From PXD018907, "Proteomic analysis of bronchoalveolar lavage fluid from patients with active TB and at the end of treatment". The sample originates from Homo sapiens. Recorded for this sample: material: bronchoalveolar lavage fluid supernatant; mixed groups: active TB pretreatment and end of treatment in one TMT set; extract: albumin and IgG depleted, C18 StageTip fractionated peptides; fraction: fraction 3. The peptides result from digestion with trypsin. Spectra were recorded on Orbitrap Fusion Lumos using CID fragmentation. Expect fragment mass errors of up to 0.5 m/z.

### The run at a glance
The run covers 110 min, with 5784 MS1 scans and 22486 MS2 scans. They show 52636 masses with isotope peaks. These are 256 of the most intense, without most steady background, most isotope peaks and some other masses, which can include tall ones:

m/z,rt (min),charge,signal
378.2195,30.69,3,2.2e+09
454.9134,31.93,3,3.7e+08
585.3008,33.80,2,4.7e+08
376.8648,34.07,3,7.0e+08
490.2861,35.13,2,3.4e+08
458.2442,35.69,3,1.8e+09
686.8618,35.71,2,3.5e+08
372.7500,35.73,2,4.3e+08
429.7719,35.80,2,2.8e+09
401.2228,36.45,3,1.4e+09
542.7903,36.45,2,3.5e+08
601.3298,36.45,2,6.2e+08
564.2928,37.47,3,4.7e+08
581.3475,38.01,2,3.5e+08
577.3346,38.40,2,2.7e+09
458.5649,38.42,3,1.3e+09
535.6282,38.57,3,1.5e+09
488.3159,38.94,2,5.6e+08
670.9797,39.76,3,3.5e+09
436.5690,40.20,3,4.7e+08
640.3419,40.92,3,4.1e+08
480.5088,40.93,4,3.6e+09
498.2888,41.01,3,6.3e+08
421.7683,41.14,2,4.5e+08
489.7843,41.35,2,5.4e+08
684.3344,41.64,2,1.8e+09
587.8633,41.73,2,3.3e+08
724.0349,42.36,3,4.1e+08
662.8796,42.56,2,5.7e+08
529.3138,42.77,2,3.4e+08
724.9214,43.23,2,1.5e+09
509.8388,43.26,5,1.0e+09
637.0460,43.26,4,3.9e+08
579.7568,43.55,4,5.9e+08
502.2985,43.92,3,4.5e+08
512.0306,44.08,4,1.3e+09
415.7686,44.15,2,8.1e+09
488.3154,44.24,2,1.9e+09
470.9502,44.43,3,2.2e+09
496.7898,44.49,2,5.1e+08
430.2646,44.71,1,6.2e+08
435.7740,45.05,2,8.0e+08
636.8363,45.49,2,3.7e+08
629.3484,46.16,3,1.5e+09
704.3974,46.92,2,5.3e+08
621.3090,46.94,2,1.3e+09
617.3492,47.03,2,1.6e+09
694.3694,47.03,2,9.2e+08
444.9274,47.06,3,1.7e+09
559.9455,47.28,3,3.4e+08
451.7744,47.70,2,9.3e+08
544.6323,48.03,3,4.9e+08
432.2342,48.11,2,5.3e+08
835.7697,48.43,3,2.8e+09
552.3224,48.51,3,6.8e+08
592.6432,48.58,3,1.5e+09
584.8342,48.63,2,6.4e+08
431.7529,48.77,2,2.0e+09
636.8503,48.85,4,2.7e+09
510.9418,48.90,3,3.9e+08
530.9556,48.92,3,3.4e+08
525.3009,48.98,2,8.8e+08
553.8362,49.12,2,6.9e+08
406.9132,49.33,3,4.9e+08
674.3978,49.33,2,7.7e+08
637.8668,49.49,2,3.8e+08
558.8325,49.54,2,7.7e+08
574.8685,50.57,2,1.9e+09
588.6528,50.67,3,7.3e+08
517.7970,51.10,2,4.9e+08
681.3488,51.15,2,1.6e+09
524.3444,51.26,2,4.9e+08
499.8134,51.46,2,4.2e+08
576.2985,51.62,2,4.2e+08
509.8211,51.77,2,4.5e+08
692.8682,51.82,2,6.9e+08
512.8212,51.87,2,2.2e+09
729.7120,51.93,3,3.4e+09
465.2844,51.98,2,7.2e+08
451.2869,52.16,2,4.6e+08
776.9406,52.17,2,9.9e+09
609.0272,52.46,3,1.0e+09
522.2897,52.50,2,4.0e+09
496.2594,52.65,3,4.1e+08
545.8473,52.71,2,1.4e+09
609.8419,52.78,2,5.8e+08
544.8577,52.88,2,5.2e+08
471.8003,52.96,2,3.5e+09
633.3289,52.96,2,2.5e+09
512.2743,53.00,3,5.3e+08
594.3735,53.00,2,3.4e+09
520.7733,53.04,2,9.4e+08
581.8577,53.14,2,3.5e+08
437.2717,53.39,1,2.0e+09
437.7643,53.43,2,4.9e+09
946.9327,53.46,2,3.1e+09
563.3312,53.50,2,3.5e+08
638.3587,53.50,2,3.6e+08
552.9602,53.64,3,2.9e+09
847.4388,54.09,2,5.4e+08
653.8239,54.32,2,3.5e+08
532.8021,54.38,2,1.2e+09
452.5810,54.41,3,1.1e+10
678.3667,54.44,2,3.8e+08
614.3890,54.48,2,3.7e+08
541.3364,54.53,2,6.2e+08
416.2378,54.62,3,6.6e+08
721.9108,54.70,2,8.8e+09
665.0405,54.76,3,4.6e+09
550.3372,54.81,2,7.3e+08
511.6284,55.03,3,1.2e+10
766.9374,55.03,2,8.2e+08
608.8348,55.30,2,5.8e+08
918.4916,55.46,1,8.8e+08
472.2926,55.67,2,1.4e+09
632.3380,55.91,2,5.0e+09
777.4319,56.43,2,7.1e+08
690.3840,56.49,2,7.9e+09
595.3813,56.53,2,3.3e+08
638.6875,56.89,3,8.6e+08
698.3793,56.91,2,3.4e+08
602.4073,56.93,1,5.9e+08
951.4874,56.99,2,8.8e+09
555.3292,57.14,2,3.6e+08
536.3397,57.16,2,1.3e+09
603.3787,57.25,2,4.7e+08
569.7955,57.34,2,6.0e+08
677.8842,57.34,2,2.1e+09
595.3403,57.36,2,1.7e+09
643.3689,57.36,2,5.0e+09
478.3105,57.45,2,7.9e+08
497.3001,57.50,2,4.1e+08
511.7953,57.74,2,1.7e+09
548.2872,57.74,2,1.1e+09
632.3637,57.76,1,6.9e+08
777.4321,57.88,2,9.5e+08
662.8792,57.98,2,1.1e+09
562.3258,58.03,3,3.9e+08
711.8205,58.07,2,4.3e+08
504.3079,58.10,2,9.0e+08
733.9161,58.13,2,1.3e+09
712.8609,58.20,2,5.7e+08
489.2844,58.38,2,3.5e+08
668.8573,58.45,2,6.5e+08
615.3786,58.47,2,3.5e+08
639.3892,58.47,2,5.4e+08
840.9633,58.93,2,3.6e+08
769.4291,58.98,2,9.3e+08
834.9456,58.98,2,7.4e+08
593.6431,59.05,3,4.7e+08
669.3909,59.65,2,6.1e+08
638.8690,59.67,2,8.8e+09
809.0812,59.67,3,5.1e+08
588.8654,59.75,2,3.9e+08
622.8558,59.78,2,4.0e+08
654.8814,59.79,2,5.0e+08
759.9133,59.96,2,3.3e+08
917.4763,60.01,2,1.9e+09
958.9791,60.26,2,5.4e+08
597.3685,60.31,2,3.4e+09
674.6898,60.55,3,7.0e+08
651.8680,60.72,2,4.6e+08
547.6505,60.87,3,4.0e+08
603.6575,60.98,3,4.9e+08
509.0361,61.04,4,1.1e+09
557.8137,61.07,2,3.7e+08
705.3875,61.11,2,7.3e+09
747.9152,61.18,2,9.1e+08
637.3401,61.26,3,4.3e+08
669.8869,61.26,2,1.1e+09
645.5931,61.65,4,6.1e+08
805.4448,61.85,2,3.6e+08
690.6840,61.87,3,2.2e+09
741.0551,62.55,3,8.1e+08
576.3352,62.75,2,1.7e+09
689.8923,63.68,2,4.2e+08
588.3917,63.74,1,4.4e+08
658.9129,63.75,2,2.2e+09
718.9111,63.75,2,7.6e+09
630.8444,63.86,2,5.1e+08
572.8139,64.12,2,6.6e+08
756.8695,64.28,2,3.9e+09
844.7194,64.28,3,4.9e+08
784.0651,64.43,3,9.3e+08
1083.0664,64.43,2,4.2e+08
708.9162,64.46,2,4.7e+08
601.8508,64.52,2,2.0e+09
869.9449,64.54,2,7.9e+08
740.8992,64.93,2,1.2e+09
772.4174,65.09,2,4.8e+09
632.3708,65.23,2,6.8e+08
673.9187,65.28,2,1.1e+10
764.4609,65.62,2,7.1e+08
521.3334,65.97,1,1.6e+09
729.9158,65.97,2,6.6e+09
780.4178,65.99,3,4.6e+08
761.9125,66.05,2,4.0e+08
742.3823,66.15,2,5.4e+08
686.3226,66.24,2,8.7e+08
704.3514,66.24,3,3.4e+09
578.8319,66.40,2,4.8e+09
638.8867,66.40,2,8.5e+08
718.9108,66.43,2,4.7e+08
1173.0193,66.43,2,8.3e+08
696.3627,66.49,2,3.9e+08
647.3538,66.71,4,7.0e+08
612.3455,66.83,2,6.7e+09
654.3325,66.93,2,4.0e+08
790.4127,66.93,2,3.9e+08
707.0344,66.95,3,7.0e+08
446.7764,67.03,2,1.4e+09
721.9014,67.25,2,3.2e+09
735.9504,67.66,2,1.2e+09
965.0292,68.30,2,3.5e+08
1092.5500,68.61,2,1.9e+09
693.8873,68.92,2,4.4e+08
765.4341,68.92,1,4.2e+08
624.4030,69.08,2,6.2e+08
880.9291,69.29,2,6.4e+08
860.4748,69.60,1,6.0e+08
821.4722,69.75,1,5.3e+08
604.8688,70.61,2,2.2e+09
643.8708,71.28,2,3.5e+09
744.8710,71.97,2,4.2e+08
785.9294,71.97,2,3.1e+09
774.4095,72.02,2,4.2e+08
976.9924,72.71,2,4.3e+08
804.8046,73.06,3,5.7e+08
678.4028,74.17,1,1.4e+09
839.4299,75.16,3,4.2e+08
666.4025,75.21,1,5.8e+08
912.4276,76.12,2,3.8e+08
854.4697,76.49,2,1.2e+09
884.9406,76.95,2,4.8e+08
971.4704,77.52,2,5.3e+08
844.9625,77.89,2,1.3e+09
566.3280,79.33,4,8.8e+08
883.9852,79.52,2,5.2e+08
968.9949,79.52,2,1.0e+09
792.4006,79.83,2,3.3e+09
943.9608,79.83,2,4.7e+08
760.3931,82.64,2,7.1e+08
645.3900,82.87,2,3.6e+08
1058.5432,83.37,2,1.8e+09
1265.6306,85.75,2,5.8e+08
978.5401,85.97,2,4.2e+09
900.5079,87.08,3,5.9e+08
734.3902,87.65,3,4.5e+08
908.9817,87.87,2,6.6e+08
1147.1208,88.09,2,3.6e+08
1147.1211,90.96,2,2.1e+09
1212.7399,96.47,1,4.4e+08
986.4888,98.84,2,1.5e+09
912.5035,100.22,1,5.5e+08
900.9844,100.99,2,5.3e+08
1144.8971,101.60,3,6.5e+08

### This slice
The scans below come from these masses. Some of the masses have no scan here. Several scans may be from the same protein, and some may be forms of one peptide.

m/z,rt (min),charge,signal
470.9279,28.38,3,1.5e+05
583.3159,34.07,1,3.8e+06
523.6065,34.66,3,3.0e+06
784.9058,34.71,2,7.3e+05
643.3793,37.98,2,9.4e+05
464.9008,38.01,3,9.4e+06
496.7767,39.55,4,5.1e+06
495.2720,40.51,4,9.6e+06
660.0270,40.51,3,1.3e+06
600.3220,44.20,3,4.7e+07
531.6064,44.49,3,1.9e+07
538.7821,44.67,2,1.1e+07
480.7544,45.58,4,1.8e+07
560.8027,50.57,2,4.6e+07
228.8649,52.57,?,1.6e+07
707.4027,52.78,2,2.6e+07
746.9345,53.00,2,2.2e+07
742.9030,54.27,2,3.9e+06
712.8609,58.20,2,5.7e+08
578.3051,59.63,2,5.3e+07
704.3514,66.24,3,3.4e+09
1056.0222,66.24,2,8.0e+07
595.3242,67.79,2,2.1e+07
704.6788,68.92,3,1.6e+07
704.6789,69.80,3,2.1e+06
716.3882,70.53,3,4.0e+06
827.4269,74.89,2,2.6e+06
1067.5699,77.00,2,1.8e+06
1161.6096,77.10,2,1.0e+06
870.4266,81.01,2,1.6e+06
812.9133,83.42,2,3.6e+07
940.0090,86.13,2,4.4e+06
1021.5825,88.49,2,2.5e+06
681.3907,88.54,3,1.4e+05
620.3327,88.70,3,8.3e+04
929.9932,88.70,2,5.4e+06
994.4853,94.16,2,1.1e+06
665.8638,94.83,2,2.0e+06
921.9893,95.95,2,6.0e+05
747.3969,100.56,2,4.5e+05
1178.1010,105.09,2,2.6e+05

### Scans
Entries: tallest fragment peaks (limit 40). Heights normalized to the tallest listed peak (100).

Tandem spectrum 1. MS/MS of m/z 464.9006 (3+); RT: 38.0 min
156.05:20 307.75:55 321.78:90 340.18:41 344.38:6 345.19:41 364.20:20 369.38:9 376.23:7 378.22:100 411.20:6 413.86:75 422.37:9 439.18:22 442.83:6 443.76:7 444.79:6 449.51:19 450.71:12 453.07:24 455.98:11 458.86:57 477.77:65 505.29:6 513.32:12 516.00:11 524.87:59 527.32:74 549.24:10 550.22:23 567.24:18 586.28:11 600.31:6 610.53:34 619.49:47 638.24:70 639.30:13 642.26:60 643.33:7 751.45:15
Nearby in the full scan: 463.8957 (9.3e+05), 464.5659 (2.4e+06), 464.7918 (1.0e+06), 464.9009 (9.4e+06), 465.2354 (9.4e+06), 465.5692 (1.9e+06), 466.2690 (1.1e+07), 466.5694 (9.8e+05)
Top hit: [TMT6plex]-DC[Carbamidomethyl]HLAQVPSH
Est. probability: 99%
Runners-up: none
Fragment ions:
b4++ 378.22
b3++ 321.78
b5++ 413.86
b7++ 527.32
y6 638.24
b6++ 477.77
b3 642.26
y9++ 524.87
parent-H2O+++ 458.86
b9++ 619.49
y3 340.18
b1 345.19
y5-NH3 550.22
y4 439.18
y1 156.05
y5 567.24
y7 751.45
y6 isotope 639.30
y5-H2O 549.24
b3 isotope 643.33
y7++ 376.23
b2 505.29

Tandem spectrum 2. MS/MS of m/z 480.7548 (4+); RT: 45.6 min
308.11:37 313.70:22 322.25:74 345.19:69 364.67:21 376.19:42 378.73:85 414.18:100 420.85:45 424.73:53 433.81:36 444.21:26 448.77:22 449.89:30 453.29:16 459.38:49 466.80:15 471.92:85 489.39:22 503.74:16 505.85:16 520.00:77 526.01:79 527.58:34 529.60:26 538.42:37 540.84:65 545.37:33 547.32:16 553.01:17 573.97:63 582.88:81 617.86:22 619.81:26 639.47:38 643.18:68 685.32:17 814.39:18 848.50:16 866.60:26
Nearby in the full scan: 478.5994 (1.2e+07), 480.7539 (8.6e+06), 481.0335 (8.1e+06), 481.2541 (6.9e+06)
Top hit: unassigned

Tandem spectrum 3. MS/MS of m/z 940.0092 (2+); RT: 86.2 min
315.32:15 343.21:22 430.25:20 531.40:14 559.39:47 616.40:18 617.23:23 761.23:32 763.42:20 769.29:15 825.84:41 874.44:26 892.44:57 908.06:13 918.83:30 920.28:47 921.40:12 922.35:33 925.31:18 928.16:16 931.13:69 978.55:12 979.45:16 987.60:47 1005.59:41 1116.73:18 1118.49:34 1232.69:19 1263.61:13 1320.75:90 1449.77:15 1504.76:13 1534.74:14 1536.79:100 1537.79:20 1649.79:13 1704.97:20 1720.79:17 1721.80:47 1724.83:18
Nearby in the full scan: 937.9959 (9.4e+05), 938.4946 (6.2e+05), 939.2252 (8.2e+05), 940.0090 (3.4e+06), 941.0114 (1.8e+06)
Top hit: [TMT6plex]-ISEGFELLNSGQSIR
Est. probability: 99%
Runners-up: none
Fragment ions:
y14 1536.79
y12 1320.75
parent-H2O++ 931.13
b6 892.44
y9 987.60
b3 559.39
b7 1005.59
y7 761.23
y8 or b6-H2O 874.44
b1 343.21
b5 763.42
y14 isotope 1537.79
b14 1704.97
b2 430.25
b9 1232.69
y10 1116.73
b4 616.40
y13 1449.77
y14++ 769.29
a1 315.32
a3 531.40
b12 1504.76
y11 1263.61

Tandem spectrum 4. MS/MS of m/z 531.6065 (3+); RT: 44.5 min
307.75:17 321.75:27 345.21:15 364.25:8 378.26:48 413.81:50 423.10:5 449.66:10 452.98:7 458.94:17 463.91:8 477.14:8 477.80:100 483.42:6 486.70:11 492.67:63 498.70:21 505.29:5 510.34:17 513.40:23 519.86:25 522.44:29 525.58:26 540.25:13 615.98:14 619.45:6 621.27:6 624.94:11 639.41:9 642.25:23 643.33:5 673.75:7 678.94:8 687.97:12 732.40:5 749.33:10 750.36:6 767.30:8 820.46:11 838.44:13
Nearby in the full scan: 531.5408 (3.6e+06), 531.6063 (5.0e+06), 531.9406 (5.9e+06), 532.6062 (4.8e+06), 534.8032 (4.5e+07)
Relative to scan 1, the neutral mass is about 200.12 Da heavier. Shared peaks include that scan's b1, b2, b3, b3++, b4++, b5++, b6++ and b9++. Moved by the same mass, divided by the ion's charge: scan 1's y3 to 540.25 (y5 here), y4 to 639.41 (y6 here), y5 to 767.30 (y7 here), y6 to 838.44 (y8 here), y9++ to 624.94 (y11++ here).
Top hit: [TMT6plex]-DC[Carbamidomethyl]HLAQVPSHTV
Est. probability: 99%
Runners-up: none
Fragment ions:
b6++ 477.80
b11+++ 492.67
b5++ 413.81
b4++ 378.26
b3++ 321.75
parent-H2O+++ 525.58
b3 642.25
b1 345.21
y11-H2O++ 615.98
y8 838.44
y5 540.25
b10++ 687.97
y8-H2O 820.46
y11++ 624.94
y6 639.41
a2 477.14
y7 767.30
b10-H2O++ 678.94
b9++ 619.45
b2 505.29
b3 isotope 643.33

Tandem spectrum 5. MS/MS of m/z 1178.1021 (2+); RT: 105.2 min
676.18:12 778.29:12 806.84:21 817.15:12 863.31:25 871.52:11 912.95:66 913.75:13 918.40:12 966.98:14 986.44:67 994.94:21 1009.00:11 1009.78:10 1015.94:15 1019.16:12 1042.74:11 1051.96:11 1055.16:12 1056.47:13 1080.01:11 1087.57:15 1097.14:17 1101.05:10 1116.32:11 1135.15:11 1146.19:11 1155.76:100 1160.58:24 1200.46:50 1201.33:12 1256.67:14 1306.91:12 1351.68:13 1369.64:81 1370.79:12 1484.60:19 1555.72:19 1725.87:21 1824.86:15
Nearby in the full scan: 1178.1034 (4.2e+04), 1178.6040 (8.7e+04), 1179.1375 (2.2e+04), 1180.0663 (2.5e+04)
Top hit: [TMT6plex]-AIAANEADAVTLDAGLVYDAY
Est. probability: 90%
Runners-up: none
Fragment ions:
b10 1155.76
b12 1369.64
y9 986.44
y11 1200.46
b16 1725.87
b14 1555.72
b13 1484.60
b17 1824.86
b11 1256.67
b12-H2O 1351.68
b9 1056.47
y11 isotope 1201.33
y8 871.52

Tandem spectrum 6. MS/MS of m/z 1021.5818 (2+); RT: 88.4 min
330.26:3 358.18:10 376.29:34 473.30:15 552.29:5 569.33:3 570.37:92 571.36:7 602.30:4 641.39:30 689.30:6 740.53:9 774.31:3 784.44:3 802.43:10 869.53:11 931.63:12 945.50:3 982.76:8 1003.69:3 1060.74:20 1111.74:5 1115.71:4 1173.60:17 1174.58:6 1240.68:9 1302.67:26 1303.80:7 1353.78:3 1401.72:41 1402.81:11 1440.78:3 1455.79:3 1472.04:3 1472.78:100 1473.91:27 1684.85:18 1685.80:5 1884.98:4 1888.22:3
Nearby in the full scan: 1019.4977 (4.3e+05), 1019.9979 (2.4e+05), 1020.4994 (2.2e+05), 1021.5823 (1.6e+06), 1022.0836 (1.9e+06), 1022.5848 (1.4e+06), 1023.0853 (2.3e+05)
Top hit: [TMT6plex]-QPFSIEEIEVAPPK[TMT6plex]
Est. probability: 99%
Runners-up: none
Fragment ions:
b11 1472.78
y3 570.37
b10 1401.72
y1 376.29
y4 641.39
b11 isotope 1473.91
b9 1302.67
y13 1684.85
b8 1173.60
y2 473.30
b6 931.63
b10 isotope 1402.81
y6 869.53
b1 358.18
b5 802.43
y5 740.53
y9 1240.68
y7 982.76
y3 isotope 571.36
b9 isotope 1303.80
b4 689.30
b8 isotope 1174.58
y8 1111.74
y3-H2O 552.29
y13 isotope 1685.80
b3 602.30
b5-H2O 784.44
y10 1353.78
y11 1440.78
a1 330.26
a5 774.31
b11-NH3 1455.79

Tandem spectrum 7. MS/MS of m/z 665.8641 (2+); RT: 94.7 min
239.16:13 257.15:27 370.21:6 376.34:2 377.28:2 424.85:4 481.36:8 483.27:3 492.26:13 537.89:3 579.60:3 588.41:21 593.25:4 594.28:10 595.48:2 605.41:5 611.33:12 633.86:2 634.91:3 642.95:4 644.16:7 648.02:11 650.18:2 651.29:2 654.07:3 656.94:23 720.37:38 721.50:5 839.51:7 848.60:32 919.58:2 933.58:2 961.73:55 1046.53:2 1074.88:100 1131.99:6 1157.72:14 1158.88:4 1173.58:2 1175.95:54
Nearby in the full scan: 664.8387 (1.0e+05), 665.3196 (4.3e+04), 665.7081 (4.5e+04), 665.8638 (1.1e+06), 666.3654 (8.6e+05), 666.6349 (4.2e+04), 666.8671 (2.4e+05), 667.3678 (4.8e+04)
Top hit: [TMT6plex]-FDLDQLITH
Est. probability: 99%
Runners-up: none
Fragment ions:
b6 961.73
b4 720.37
b5 848.60
y2 257.15
parent-H2O++ 656.94
b3-NH3 588.41
b8-H2O 1157.72
y2-H2O 239.16
b2 492.26
y5 611.33
y5-NH3 594.28
y7 839.51
y3 370.21
b4 isotope 721.50
b3 605.41
b8-H2O isotope 1158.88
y4 483.27
a6 933.58
b1 377.28
y5-NH3 isotope 595.48

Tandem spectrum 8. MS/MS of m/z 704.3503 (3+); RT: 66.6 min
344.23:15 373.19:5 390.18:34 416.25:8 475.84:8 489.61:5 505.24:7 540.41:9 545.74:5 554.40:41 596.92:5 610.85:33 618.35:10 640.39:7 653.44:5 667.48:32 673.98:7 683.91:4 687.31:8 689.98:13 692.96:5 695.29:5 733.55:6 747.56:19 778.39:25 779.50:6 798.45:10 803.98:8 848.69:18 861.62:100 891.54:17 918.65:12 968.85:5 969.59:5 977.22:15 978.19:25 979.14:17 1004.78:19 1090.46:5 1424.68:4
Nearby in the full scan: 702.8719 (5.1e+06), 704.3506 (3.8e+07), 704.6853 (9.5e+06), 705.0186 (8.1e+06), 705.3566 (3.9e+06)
Top hit: [TMT6plex]-ADRDQYELLC[Carbamidomethyl]LDNTR
Est. probability: 99%
Runners-up: none
Fragment ions:
b12++ 861.62
b7++ 554.40
y3 390.18
b8++ 610.85
b9++ 667.48
y6 778.39
b10++ 747.56
y13++ 848.69
y7 891.54
b4++ 344.23
b13++ 918.65
b5-NH3 798.45
y5 618.35
b4 687.31
b2 416.25
b11++ 803.98
y4 505.24
y6 isotope 779.50
y3-NH3 373.19
b7-NH3 1090.46
b14++ 968.85
b6++ 489.61
y11 1424.68

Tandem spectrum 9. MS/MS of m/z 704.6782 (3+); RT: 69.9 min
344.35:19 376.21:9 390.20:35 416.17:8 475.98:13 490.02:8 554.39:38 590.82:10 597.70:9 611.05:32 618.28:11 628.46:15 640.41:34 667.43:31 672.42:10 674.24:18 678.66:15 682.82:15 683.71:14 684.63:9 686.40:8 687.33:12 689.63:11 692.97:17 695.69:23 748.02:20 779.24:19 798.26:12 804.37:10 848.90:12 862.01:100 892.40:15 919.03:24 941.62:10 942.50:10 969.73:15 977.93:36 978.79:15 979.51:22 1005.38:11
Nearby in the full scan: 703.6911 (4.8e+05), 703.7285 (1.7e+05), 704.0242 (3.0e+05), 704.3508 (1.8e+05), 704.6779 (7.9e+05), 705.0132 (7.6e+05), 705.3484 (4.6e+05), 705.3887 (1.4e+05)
Top hit: unidentified

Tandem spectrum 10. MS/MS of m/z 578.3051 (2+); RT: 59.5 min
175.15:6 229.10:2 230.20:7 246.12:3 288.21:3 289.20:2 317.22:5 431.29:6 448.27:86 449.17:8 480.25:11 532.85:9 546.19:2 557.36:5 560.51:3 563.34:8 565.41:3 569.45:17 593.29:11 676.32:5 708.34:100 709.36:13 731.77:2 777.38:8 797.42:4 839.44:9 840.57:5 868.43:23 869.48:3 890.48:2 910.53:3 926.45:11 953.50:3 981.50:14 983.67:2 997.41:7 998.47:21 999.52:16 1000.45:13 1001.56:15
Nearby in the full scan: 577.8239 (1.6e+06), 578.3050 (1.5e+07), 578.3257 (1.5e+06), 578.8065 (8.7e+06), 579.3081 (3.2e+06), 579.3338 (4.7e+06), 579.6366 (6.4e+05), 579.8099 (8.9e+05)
Top hit: [TMT6plex]-SYLDC[Carbamidomethyl]IR
Est. probability: 99%
Runners-up: none
Fragment ions:
b4 708.34
y3 448.27
b5 868.43
parent-H2O++ 569.45
b6 981.50
b4 isotope 709.36
b3 593.29
b2 480.25
y6 839.44
y3 isotope 449.17
y4 563.34
y3-NH3 431.29
y1 175.15
b1 317.22
y5 676.32
y6 isotope 840.57
a6 953.50
b5 isotope 869.48
y2 288.21
a3 565.41
y4-NH3 546.19

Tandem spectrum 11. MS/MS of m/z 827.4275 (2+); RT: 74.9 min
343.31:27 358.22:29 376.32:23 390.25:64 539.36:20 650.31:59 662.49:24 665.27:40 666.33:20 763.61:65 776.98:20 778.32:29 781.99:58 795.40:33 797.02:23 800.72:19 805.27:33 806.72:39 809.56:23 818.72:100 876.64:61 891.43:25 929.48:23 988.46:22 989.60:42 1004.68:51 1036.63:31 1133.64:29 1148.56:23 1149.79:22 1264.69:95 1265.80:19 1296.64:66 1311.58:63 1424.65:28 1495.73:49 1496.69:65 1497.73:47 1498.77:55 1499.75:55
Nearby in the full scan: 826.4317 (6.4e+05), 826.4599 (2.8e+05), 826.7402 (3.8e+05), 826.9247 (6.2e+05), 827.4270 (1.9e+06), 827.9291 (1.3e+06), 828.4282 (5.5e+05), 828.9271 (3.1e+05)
Relative to scan 8, the neutral mass is about 457.19 Da lighter. Shared peaks include that scan's y3, y6 and y7.
Top hit: [TMT6plex]-QYELLC[Carbamidomethyl]LDNTR
Est. probability: 99%
Runners-up: none
Fragment ions:
parent-H2O++ 818.72
b8 1264.69
y10 1296.64
b4 763.61
y3 390.25
b5 876.64
b3 650.31
y8 1004.68
b6 1036.63
y6 778.32
b1 358.22
y9 1133.64
y7 891.43
b8 isotope 1265.80

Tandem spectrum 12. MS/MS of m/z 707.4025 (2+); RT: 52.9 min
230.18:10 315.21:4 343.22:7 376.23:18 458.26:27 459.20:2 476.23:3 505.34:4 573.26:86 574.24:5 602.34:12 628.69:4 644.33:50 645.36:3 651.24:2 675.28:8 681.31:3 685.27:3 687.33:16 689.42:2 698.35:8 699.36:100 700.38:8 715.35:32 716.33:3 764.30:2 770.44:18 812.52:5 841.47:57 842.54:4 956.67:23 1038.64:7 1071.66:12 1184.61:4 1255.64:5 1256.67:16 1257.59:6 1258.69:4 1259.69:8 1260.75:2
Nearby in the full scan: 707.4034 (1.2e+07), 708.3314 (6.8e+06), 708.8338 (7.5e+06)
Top hit: [TMT6plex]-IDDAAPPEK[TMT6plex]
Est. probability: 99%
Runners-up: none
Fragment ions:
y4 699.36
b3 573.26
y6 841.47
b4 644.33
b5 715.35
b2 458.26
y7 956.67
y1 376.23
y5 770.44
a5 687.33
y8 1071.66
y3 602.34
parent-H2O++ 698.35
y4 isotope 700.38
b8 1038.64
b1 343.22
b3 isotope 574.24
b6 812.52
y6 isotope 842.54
a1 315.21
y2 505.34
y4-H2O 681.31
b4 isotope 645.36
b5 isotope 716.33
b2 isotope 459.20

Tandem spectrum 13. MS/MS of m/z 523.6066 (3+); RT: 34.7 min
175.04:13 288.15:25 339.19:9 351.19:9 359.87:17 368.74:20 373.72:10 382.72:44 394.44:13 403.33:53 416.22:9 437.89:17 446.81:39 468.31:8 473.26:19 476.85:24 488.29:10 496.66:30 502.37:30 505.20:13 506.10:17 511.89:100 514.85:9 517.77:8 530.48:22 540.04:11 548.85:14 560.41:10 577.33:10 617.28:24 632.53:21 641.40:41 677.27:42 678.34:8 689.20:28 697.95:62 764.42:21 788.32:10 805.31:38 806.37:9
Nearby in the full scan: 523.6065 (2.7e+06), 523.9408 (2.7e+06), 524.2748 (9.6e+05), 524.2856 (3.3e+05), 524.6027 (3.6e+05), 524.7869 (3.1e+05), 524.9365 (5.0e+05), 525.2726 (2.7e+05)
Top hit: K[TMT6plex]DSGFQM[Oxidation]NQLR
Est. probability: 95%
Runners-up: none
Fragment ions:
b10++ 697.95
y6++ 403.33
b5++ 382.72
y5 677.27
b9++ 641.40
b6++ 446.81
y6 805.31
y2 288.15
b4 617.28
y7++ 476.85
b5 764.42
b2 473.26
b6-H2O++ 437.89
y9++ 548.85
y8++ 505.20
y1 175.04
b8++ 577.33
b3 560.41
y6-NH3 788.32
b5-H2O++ 373.72
y3 416.22
y5++ 339.19
y6 isotope 806.37
y5 isotope 678.34
parent-H2O+++ 517.77

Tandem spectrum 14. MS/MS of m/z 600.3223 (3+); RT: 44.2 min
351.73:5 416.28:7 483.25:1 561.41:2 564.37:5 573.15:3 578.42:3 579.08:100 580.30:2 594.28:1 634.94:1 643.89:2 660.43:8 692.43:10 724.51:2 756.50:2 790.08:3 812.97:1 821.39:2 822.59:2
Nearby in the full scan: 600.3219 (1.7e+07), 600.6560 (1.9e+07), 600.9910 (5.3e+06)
Against scan 13, this peptide measures about 230.15 Da heavier. Recurring here: scan 13's y3. Shifted by that mass, divided by the ion's charge: that scan's b6++ to 561.41, b8++ to 692.43.
Top hit: [TMT6plex]-K[TMT6plex]DSGFQM[Oxidation]N[Deamidated]QLR
Est. probability: 85%
Runners-up: none
Fragment ions:
b8++ 692.43
y3 416.28
b2++ 351.73
b6++ 561.41

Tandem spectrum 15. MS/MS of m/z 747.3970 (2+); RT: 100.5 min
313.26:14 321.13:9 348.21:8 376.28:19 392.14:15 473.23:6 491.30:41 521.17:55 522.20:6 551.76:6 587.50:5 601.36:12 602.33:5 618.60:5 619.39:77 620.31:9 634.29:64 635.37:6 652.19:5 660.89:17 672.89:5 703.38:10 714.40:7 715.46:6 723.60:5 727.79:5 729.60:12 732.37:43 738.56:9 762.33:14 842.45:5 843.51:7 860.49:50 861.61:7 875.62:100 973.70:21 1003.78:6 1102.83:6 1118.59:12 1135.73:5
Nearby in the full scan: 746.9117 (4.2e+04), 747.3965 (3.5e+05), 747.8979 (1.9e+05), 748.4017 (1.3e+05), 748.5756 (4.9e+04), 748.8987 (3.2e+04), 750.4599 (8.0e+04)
Top hit: [Acetyl]-MFAEIQIQDK[TMT6plex]
Est. probability: 99%
Runners-up: none
Fragment ions:
b7 875.62
y3 619.39
b5 634.29
b4 521.17
y5 860.49
y4 732.37
y2 491.30
y6 973.70
y1 376.28
y9++ 660.89
b3 392.14
b6 762.33
b9 1118.59
y3-H2O 601.36
y3 isotope 620.31
parent-H2O++ 738.56
b2 321.13
y5-NH3 843.51
y5 isotope 861.61
y4-H2O 714.40
b4 isotope 522.20
y7++ 551.76
y2-H2O 473.23
b5 isotope 635.37
y8++ 587.50
y5-H2O 842.45

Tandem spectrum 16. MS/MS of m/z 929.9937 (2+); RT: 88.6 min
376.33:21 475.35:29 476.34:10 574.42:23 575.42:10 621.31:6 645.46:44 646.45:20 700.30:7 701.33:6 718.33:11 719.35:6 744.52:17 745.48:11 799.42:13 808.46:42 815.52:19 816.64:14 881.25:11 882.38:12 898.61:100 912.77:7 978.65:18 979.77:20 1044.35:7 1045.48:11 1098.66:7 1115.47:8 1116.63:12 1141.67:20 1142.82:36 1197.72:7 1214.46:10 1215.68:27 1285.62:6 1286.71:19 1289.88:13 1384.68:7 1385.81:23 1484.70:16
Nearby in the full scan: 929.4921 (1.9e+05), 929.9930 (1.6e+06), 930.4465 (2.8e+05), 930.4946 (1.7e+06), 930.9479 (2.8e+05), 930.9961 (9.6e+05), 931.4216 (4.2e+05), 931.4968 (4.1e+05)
Top hit: EDPQTFYYAVAVVK[TMT6plex]
Est. probability: 99%
Runners-up: none
Fragment ions:
y4 645.46
y12++ 808.46
y2 475.35
y3 574.42
y1 376.33
y8 1141.67
y4 isotope 646.45
y6 815.52
y7 978.65
y5 744.52
b6 718.33
b7 881.25
b10 1214.46
y2 isotope 476.34
y3 isotope 575.42
b9 1115.47
b6-H2O 700.30
b12 1384.68
b8 1044.35
b6 isotope 719.35
b11 1285.62

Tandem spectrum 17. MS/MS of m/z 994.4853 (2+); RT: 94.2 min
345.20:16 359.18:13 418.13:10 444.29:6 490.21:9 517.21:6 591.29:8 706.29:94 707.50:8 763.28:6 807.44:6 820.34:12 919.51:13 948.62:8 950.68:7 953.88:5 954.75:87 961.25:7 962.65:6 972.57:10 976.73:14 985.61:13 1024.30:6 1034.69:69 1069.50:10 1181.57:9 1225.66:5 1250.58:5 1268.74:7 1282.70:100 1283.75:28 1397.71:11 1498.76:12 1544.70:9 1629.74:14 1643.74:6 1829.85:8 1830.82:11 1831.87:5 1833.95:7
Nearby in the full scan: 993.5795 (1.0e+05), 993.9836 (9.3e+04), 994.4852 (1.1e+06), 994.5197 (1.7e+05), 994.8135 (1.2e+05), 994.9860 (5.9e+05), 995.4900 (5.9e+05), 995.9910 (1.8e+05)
Top hit: [TMT6plex]-EMTDGGVDFSFEVIGR
Est. probability: 99%
Runners-up: none
Fragment ions:
y12 1282.70
b4 706.29
y8 954.75
b8 1034.69
y12 isotope 1283.75
y3 345.20
y15 1629.74
b7 919.51
b1 359.18
parent-H2O++ 985.61
y14 1498.76
b6 820.34
y13 1397.71
y9 1069.50
b12 1544.70
b9 1181.57
b2 490.21
b3 591.29
b10 1268.74
y4 444.29
b5 763.28
y7 807.44
b13 1643.74
y11 1225.66
b10-H2O 1250.58

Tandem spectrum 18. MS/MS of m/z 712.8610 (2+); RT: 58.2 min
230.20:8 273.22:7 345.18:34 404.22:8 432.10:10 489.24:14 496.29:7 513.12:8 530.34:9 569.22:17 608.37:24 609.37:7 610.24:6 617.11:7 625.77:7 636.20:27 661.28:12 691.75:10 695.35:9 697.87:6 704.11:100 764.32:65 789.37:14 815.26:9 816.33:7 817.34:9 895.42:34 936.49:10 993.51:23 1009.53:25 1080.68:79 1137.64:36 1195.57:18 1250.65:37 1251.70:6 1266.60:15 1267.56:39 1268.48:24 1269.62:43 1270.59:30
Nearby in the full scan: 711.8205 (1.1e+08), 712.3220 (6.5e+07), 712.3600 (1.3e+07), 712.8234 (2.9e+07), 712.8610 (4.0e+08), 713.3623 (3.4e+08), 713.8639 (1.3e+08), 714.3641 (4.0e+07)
Top hit: [TMT6plex]-DSGFQMNQLR
Est. probability: 99%
Runners-up: none
Fragment ions:
parent-H2O++ 704.11
y9 1080.68
b5 764.32
b9 1250.65
b8 1137.64
b6 895.42
b1 345.18
b4 636.20
b7 1009.53
a4 608.37
y8 993.51
b3 489.24
y6 789.37
y5 661.28
b2 432.10
y7 936.49
y4 530.34
a2 404.22
b9 isotope 1251.70

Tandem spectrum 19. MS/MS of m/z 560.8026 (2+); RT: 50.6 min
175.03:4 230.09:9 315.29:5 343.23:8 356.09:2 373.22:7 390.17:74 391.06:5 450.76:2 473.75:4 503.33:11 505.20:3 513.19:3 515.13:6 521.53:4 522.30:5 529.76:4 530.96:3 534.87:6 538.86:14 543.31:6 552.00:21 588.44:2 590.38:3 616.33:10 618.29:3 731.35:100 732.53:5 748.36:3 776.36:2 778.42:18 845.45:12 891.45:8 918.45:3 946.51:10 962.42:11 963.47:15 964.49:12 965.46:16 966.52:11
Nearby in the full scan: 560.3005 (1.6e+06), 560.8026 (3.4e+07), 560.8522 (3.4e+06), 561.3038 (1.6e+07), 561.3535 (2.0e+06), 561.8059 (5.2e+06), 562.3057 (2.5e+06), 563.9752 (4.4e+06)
Compared with scan 11, this peptide measures about 533.25 Da lighter. Shared peaks include scan 11's y3 and y6. Moved by the same mass: that scan's b5 to 343.23 (b1 here), b6 to 503.33 (b2 here), b8 to 731.35 (b4 here).
Top hit: [TMT6plex]-LC[Carbamidomethyl]LDNTR
Est. probability: 99%
Runners-up: none
Fragment ions:
b4 731.35
y3 390.17
parent-H2O++ 552.00
y6 778.42
b5 845.45
b2 503.33
b3 616.33
b6 946.51
b1 343.23
y3-NH3 373.22
a1 315.29
y3 isotope 391.06
b4 isotope 732.53
y1 175.03
a6 918.45
y5 618.29
y4 505.20
a3 588.44

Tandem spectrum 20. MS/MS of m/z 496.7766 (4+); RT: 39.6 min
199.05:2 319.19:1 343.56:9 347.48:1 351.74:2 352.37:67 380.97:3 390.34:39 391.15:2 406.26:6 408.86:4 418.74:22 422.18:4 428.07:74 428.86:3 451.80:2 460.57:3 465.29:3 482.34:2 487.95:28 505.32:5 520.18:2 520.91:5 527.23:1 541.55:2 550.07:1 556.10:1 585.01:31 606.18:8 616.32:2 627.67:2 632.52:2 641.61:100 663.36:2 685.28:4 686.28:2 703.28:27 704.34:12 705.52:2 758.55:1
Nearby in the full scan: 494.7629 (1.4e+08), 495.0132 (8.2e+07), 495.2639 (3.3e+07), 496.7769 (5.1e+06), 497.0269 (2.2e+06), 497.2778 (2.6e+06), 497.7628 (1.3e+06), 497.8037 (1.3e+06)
Top hit: [TMT6plex]-K[TMT6plex]EADHEIPTVSGSR
Est. probability: 99%
Runners-up: none
Fragment ions:
b7++ 641.61
b7+++ 428.07
y7++ 352.37
b6++ 585.01
y7 703.28
y7 isotope 704.34
y7-H2O++ or y7-NH3++ 343.56
y6 606.18
y4 406.26
y5 505.32
y8++ 408.86
b4++ 451.80
b7-H2O++ 632.52

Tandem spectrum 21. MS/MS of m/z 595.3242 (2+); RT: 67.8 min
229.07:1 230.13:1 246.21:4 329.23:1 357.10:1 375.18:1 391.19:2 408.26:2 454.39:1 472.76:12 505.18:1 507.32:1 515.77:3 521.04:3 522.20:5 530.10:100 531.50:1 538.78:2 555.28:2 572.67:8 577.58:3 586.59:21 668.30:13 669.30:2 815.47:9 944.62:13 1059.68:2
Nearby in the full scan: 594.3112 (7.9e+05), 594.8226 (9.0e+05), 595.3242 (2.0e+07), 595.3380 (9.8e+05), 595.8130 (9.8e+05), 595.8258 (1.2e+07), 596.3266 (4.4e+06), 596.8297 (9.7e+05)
Top hit: [TMT6plex]-HSTIFENL
Est. probability: 99%
Runners-up: none
Fragment ions:
b7++ 530.10
parent-H2O++ 586.59
b6 944.62
b4 668.30
b6++ 472.76
b5 815.47
y4 522.20
y2 246.21
b5++ 408.26
b3 555.28
b4 isotope 669.30
y3 375.18

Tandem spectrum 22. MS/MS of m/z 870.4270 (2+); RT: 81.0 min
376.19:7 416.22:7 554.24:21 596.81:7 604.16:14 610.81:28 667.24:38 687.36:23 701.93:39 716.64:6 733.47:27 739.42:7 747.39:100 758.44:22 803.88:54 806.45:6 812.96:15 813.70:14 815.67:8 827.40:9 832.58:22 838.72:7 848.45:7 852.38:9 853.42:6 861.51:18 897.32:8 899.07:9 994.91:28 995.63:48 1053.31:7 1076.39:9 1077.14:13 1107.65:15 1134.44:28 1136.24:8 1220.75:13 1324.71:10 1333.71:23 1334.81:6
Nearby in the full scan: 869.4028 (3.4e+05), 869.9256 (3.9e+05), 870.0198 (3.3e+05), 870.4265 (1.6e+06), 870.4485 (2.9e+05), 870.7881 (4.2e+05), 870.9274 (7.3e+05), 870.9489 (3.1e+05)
Relative to scan 8, the neutral mass is about 371.19 Da lighter. Recurring here: scan 8's b2, b4, b9++, b10++ and b11++.
Top hit: [TMT6plex]-ADRDQYELLC[Carbamidomethyl]LD
Est. probability: 99%
Runners-up: none
Fragment ions:
b10++ 747.39
b11++ 803.88
b9++ 667.24
b9 1333.71
b4 687.36
b3-H2O or b7++ 554.24
parent-H2O++ 861.51
b7 1107.65
b8 1220.75
y10 1324.71
b5 815.67
b2 416.22
b9 isotope 1334.81

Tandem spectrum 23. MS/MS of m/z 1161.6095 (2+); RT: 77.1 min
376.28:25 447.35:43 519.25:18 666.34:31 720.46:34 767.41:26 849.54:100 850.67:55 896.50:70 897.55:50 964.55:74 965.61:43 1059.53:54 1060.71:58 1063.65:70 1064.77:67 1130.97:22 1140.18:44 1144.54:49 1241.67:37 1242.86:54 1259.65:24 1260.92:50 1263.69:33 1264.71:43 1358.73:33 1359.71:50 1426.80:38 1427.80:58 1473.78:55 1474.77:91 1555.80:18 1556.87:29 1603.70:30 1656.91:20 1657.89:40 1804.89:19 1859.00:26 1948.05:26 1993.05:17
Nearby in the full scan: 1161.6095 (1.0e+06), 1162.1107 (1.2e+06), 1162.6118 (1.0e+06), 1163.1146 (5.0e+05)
Top hit: [TMT6plex]-TSTFTEYTVVDESSVAK[TMT6plex]
Est. probability: 99%
Runners-up: none
Fragment ions:
y6 849.54
y7 964.55
y8 1063.65
b6 896.50
y6 isotope 850.67
b11 1473.78
b7 1059.53
b6 isotope 897.55
y2 447.35
y7 isotope 965.61
y11 1426.80
b9-H2O 1241.67
y5 720.46
y10 1263.69
b10 1358.73
b4 666.34
b5 767.41
y1 376.28
b9 1259.65
y13 1656.91
b3 519.25
y12 1555.80

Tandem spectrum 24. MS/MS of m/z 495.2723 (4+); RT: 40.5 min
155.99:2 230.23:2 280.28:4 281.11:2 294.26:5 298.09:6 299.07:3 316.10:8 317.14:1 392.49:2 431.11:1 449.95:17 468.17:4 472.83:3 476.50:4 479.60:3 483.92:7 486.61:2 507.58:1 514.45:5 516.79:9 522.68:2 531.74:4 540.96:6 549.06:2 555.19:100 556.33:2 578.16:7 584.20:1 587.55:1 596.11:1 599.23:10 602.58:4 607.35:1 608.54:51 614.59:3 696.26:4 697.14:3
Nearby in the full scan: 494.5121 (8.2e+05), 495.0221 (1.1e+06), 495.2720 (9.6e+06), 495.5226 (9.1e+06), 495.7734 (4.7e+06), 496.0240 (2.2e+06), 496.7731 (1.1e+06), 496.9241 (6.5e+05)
Top hit: [TMT6plex]-K[TMT6plex]PVDEYK[TMT6plex]DC[Carbamidomethyl]H
Est. probability: 99%
Runners-up: none
Fragment ions:
b8+++ 555.19
b9+++ 608.54
b4++ 449.95
b7+++ 516.79
y2 316.10
y2-H2O 298.09
y6++ 540.96
b1++ 294.26
b5++ 514.45
y5++ 476.50
y9++ 696.26
y1 155.99

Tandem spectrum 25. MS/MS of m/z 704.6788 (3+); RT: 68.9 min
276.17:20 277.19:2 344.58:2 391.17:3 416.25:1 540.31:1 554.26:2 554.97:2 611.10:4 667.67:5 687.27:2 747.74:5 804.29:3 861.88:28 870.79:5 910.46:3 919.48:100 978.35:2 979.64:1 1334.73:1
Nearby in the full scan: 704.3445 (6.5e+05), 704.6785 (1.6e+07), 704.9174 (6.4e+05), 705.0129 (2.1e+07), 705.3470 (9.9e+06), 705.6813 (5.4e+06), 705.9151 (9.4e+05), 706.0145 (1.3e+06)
Compared with scan 8, this peptide measures about 0.99 Da heavier. Recurring here: that scan's b2, b4, b8++, b9++, b10++, b11++ and b12++.
Top hit: [TMT6plex]-ADRDQYELLC[Carbamidomethyl]LDN[Deamidated]TR
Est. probability: 65%
Runners-up: [TMT6plex]-ADRDQ[Deamidated]YELLC[Carbamidomethyl]LDNTR, probability 15%
These differ only in where the modification sits.
Fragment ions, assuming the first:
b12++ 861.88
y2 276.17
b10++ 747.74
b9++ 667.67
b8++ 611.10
y3 391.17
b11++ 804.29
b4 687.27
b2 416.25

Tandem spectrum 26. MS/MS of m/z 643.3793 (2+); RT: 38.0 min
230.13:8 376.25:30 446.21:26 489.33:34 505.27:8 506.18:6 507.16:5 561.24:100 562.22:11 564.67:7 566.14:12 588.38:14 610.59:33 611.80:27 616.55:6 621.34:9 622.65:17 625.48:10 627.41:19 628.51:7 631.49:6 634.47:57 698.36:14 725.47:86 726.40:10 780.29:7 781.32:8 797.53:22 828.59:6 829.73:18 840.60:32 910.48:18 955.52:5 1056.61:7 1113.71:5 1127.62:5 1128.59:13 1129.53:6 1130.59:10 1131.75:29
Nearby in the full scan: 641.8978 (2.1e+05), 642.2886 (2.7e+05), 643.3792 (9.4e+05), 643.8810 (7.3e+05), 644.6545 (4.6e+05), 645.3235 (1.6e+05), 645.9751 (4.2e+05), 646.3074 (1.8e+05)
Top hit: [TMT6plex]-TDDHVIK[TMT6plex]
Est. probability: 99%
Runners-up: none
Fragment ions:
b3 561.24
y4 725.47
parent-H2O++ 634.47
y2 489.33
y5 840.60
y1 376.25
b2 446.21
b5 797.53
b6 910.48
b4 698.36
y3 588.38
b3 isotope 562.22
y4 isotope 726.40
y6 955.52

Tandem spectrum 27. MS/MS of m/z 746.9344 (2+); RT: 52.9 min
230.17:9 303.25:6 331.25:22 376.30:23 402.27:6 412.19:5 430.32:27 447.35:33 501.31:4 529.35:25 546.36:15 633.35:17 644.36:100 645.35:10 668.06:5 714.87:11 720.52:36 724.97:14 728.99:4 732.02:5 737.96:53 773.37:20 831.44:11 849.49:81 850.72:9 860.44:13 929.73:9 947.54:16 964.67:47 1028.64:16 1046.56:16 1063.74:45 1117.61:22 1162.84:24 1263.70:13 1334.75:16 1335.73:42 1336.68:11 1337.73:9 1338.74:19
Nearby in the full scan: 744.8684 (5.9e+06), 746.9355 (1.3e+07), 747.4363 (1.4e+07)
Relative to scan 23, the neutral mass is about 829.35 Da lighter. Shared peaks include scan 23's y1, y2, y5, y6, y7 and y8. Shifted by that mass: that scan's b9 to 430.32 (b2 here), b10 to 529.35 (b3 here), b11 to 644.36 (b4 here).
Top hit: [TMT6plex]-TVVDESSVAK[TMT6plex]
Est. probability: 99%
Runners-up: none
Fragment ions:
b4 644.36
y6 849.49
parent-H2O++ 737.96
y7 964.67
y8 1063.74
y5 720.52
y2 447.35
b2 430.32
b3 529.35
y9 1162.84
y1 376.30
b9 1117.61
b1 331.25
b5 773.37
y4 633.35
b8-H2O 1028.64
b8 1046.56
b7 947.54
y3 546.36
b6 860.44
y6-H2O 831.44
b4 isotope 645.35
a2 402.27
a1 303.25
b2-H2O 412.19
a3 501.31

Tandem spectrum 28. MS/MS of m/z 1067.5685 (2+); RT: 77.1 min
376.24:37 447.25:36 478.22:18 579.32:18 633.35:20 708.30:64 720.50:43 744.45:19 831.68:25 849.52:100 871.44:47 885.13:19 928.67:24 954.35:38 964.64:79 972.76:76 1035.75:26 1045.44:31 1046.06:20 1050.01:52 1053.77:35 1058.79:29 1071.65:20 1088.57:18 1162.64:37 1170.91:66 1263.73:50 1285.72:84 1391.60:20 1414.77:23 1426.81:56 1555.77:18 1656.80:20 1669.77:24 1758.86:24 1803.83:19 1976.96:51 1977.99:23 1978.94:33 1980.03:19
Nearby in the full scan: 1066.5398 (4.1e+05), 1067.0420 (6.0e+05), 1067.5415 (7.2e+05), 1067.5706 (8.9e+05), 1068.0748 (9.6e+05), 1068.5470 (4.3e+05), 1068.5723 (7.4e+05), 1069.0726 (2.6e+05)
Compared with scan 23, the neutral mass is about 188.08 Da lighter. Shared peaks include scan 23's y2, y5, y6, y7, y10, y11, y12 and y13. Moved by the same mass: that scan's b4 to 478.22 (b2 here), b5 to 579.32 (b3 here), b6 to 708.30 (b4 here), b7 to 871.44 (b5 here), b9 to 1071.65 (b7 here).
Top hit: [TMT6plex]-TFTEYTVVDESSVAK[TMT6plex]
Est. probability: 99%
Runners-up: none
Fragment ions:
y6 849.52
b9 1285.72
y7 964.64
b4 708.30
y11 1426.81
y10 1263.73
b5 871.44
y5 720.50
y9 1162.64
y1 376.24
y2 447.25
parent-H2O++ 1058.79
b14 1758.86
b13-H2O 1669.77
b10 1414.77
y4 633.35
y13 1656.80
b7 1071.65
y14 1803.83
b2 478.22
b3 579.32
y12 1555.77

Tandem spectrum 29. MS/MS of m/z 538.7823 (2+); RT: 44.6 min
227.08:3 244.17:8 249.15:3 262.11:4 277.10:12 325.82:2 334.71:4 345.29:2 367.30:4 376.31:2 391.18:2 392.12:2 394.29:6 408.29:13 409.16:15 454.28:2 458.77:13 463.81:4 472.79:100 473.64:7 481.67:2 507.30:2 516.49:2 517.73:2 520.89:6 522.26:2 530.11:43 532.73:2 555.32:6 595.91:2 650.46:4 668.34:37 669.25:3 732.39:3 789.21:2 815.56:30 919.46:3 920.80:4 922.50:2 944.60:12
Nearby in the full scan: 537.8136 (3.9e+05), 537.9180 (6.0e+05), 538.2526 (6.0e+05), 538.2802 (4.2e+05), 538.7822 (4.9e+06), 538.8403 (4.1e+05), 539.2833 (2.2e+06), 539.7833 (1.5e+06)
Against scan 21, this peptide measures about 113.08 Da lighter. Recurring here: scan 21's b3, b4, b5, b5++, b6 and b6++. Moved by the same mass: that scan's y3 to 262.11 (y2 here), y4 to 409.16 (y3 here).
Top hit: [TMT6plex]-HSTIFEN
Est. probability: 99%
Runners-up: none
Fragment ions:
b6++ 472.79
parent-H2O++ 530.11
b4 668.34
b5 815.56
y3 409.16
b5++ 408.29
b6 944.60
y2-H2O 244.17
b3 555.32
y2 262.11
b1 367.30
b4-H2O 650.46
b4 isotope 669.25
y4 522.26
y3-H2O 391.18
b2 454.28

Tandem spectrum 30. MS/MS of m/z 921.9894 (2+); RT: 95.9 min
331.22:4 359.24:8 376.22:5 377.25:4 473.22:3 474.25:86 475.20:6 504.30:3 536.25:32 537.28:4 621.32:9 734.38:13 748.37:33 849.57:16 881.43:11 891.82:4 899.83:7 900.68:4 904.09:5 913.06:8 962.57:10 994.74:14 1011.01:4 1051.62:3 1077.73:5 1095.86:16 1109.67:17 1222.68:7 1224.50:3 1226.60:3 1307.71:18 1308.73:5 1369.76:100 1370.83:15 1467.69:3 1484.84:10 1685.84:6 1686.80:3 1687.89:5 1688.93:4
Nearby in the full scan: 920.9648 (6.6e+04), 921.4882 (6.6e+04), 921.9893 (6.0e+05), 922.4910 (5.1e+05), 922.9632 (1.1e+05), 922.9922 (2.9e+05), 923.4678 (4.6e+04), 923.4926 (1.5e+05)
Top hit: [TMT6plex]-FIEDTEMMIGAK[TMT6plex]
Est. probability: 99%
Runners-up: none
Fragment ions:
y5 748.37
y8 1109.67
b4 734.38
y1-NH3 359.24
parent-H2O++ 913.06
y1 376.22
b2-NH3 473.22
y3 504.30
b8 1226.60
y9 1224.50
b11 1467.69

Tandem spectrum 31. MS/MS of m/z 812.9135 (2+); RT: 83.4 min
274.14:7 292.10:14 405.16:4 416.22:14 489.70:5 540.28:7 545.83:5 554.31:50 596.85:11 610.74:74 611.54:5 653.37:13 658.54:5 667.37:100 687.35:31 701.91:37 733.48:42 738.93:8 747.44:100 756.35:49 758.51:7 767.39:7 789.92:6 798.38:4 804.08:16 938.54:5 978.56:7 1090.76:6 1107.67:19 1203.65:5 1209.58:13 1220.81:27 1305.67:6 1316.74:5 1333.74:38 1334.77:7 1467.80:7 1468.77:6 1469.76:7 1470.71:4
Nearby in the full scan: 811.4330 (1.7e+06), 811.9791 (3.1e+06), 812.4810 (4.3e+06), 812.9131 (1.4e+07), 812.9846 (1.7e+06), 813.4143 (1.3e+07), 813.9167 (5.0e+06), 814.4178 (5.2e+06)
Against scan 22, this peptide measures about 115.03 Da lighter. Shared peaks include scan 22's b2, b4, b7, b9, b9++ and b10++. Shifted by that mass: that scan's y10 to 1209.58 (y9 here).
Top hit: [TMT6plex]-ADRDQYELLC[Carbamidomethyl]L
Est. probability: 99%
Runners-up: none
Fragment ions:
b10++ 747.44
b9++ 667.37
b8++ 610.74
b3-H2O or b7++ 554.31
b9 1333.74
b4 687.35
b7 1107.67
parent-H2O++ 804.08
y2 292.10
b2 416.22
y9 1209.58
b9 isotope 1334.77
y2-H2O 274.14
b6 978.56
a9 1305.67
b8-NH3 1203.65
b6++ 489.70
y7 938.54
b9-NH3 1316.74
y3 405.16
b5-NH3 798.38

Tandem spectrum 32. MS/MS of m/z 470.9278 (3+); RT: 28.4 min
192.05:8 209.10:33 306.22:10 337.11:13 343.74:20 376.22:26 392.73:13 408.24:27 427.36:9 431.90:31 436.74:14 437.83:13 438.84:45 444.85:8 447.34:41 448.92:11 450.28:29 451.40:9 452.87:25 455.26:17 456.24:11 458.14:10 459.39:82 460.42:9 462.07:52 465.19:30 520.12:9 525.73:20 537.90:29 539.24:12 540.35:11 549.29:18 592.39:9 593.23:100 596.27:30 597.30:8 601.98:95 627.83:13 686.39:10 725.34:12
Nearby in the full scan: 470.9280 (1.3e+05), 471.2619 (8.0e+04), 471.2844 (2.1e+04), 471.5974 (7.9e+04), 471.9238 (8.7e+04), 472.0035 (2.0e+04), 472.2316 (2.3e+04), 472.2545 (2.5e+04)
Top hit: AHQLVHEGYK[TMT6plex]
Est. probability: 99%
Runners-up: none
Fragment ions:
y8++ 601.98
y9+++ 447.34
b2 209.10
y5++ 431.90
parent-H2O+++ 465.19
y3 596.27
y7++ 537.90
b4 450.28
b7++ 408.24
y1 376.22
b6++ 343.74
b5 549.29
b8++ 436.74
b3 337.11
y4 725.34
y2 539.24
b6 686.39
b4 isotope 451.40
y3 isotope 597.30

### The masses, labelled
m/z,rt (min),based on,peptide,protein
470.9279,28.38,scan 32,AHQLVHEGYK[TMT6plex],PPP6C
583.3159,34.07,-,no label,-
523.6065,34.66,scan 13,K[TMT6plex]DSGFQM[Oxidation]NQLR,TF
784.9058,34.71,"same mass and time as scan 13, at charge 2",K[TMT6plex]DSGFQM[Oxidation]NQLR,TF
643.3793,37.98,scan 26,[TMT6plex]-TDDHVIK[TMT6plex],ADH7
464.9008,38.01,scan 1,[TMT6plex]-DC[Carbamidomethyl]HLAQVPSH,TF
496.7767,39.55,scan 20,[TMT6plex]-K[TMT6plex]EADHEIPTVSGSR,SLC6A14
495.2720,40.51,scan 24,[TMT6plex]-K[TMT6plex]PVDEYK[TMT6plex]DC[Carbamidomethyl]H,TF
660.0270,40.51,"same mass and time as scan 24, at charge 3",[TMT6plex]-K[TMT6plex]PVDEYK[TMT6plex]DC[Carbamidomethyl]H,TF
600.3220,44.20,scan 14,[TMT6plex]-K[TMT6plex]DSGFQM[Oxidation]N[Deamidated]QLR,TF
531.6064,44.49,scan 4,[TMT6plex]-DC[Carbamidomethyl]HLAQVPSHTV,TF
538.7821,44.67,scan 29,[TMT6plex]-HSTIFEN,TF
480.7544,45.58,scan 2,no label,-
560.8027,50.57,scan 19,[TMT6plex]-LC[Carbamidomethyl]LDNTR,TF
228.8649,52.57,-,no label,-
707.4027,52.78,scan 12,[TMT6plex]-IDDAAPPEK[TMT6plex],ADH7
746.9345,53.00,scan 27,[TMT6plex]-TVVDESSVAK[TMT6plex],ADH7
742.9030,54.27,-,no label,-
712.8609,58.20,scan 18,[TMT6plex]-DSGFQMNQLR,TF
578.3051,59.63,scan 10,[TMT6plex]-SYLDC[Carbamidomethyl]IR,TF
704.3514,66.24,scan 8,[TMT6plex]-ADRDQYELLC[Carbamidomethyl]LDNTR,TF
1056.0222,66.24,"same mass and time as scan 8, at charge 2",[TMT6plex]-ADRDQYELLC[Carbamidomethyl]LDNTR,TF
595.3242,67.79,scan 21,[TMT6plex]-HSTIFENL,TF
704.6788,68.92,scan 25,[TMT6plex]-ADRDQYELLC[Carbamidomethyl]LDN[Deamidated]TR (uncertain),"TF, if the peptide is right"
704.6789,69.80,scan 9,no label,-
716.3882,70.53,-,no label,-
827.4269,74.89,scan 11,[TMT6plex]-QYELLC[Carbamidomethyl]LDNTR,TF
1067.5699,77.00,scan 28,[TMT6plex]-TFTEYTVVDESSVAK[TMT6plex],ADH7
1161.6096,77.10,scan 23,[TMT6plex]-TSTFTEYTVVDESSVAK[TMT6plex],ADH7
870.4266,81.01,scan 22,[TMT6plex]-ADRDQYELLC[Carbamidomethyl]LD,TF
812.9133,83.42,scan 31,[TMT6plex]-ADRDQYELLC[Carbamidomethyl]L,TF
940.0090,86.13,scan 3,[TMT6plex]-ISEGFELLNSGQSIR,ADH7
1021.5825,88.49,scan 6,[TMT6plex]-QPFSIEEIEVAPPK[TMT6plex],ADH7
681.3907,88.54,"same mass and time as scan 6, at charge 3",[TMT6plex]-QPFSIEEIEVAPPK[TMT6plex],ADH7
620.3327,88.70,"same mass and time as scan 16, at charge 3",EDPQTFYYAVAVVK[TMT6plex],TF
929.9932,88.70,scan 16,EDPQTFYYAVAVVK[TMT6plex],TF
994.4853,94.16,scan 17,[TMT6plex]-EMTDGGVDFSFEVIGR,ADH1C (or a close relative)
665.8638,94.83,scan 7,[TMT6plex]-FDLDQLITH,ADH7
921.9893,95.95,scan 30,[TMT6plex]-FIEDTEMMIGAK[TMT6plex],SLC6A14
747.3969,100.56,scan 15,[Acetyl]-MFAEIQIQDK[TMT6plex],ADH7
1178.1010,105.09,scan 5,[TMT6plex]-AIAANEADAVTLDAGLVYDAY,TF

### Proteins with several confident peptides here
- Scans 1, 4, 5, 8, 10, 11, 13, 14, 16, 18, 19, 21, 22, 24, 29 and 31: 15 peptides of Serotransferrin (TF, P02787). These scans cover residues 63-90, 108-132, 226-233 and 237-270 of its 698 residues. Scan 25 may belong here too.
- Scans 3, 6, 7, 12, 15, 23, 26, 27 and 28: 9 peptides of All-trans-retinol dehydrogenase [NAD(+)] ADH7 (ADH7, P40394). These scans cover residues 1-10, 32-45, 61-67, 155-180, 352-360 and 367-381 of its 386 residues.
- Scans 20 and 30: 2 peptides of Sodium- and chloride-dependent neutral and basic amino acid transporter B(0+) (SLC6A14, Q9UN76). These scans cover residues 506-517 and 626-639 of its 642 residues.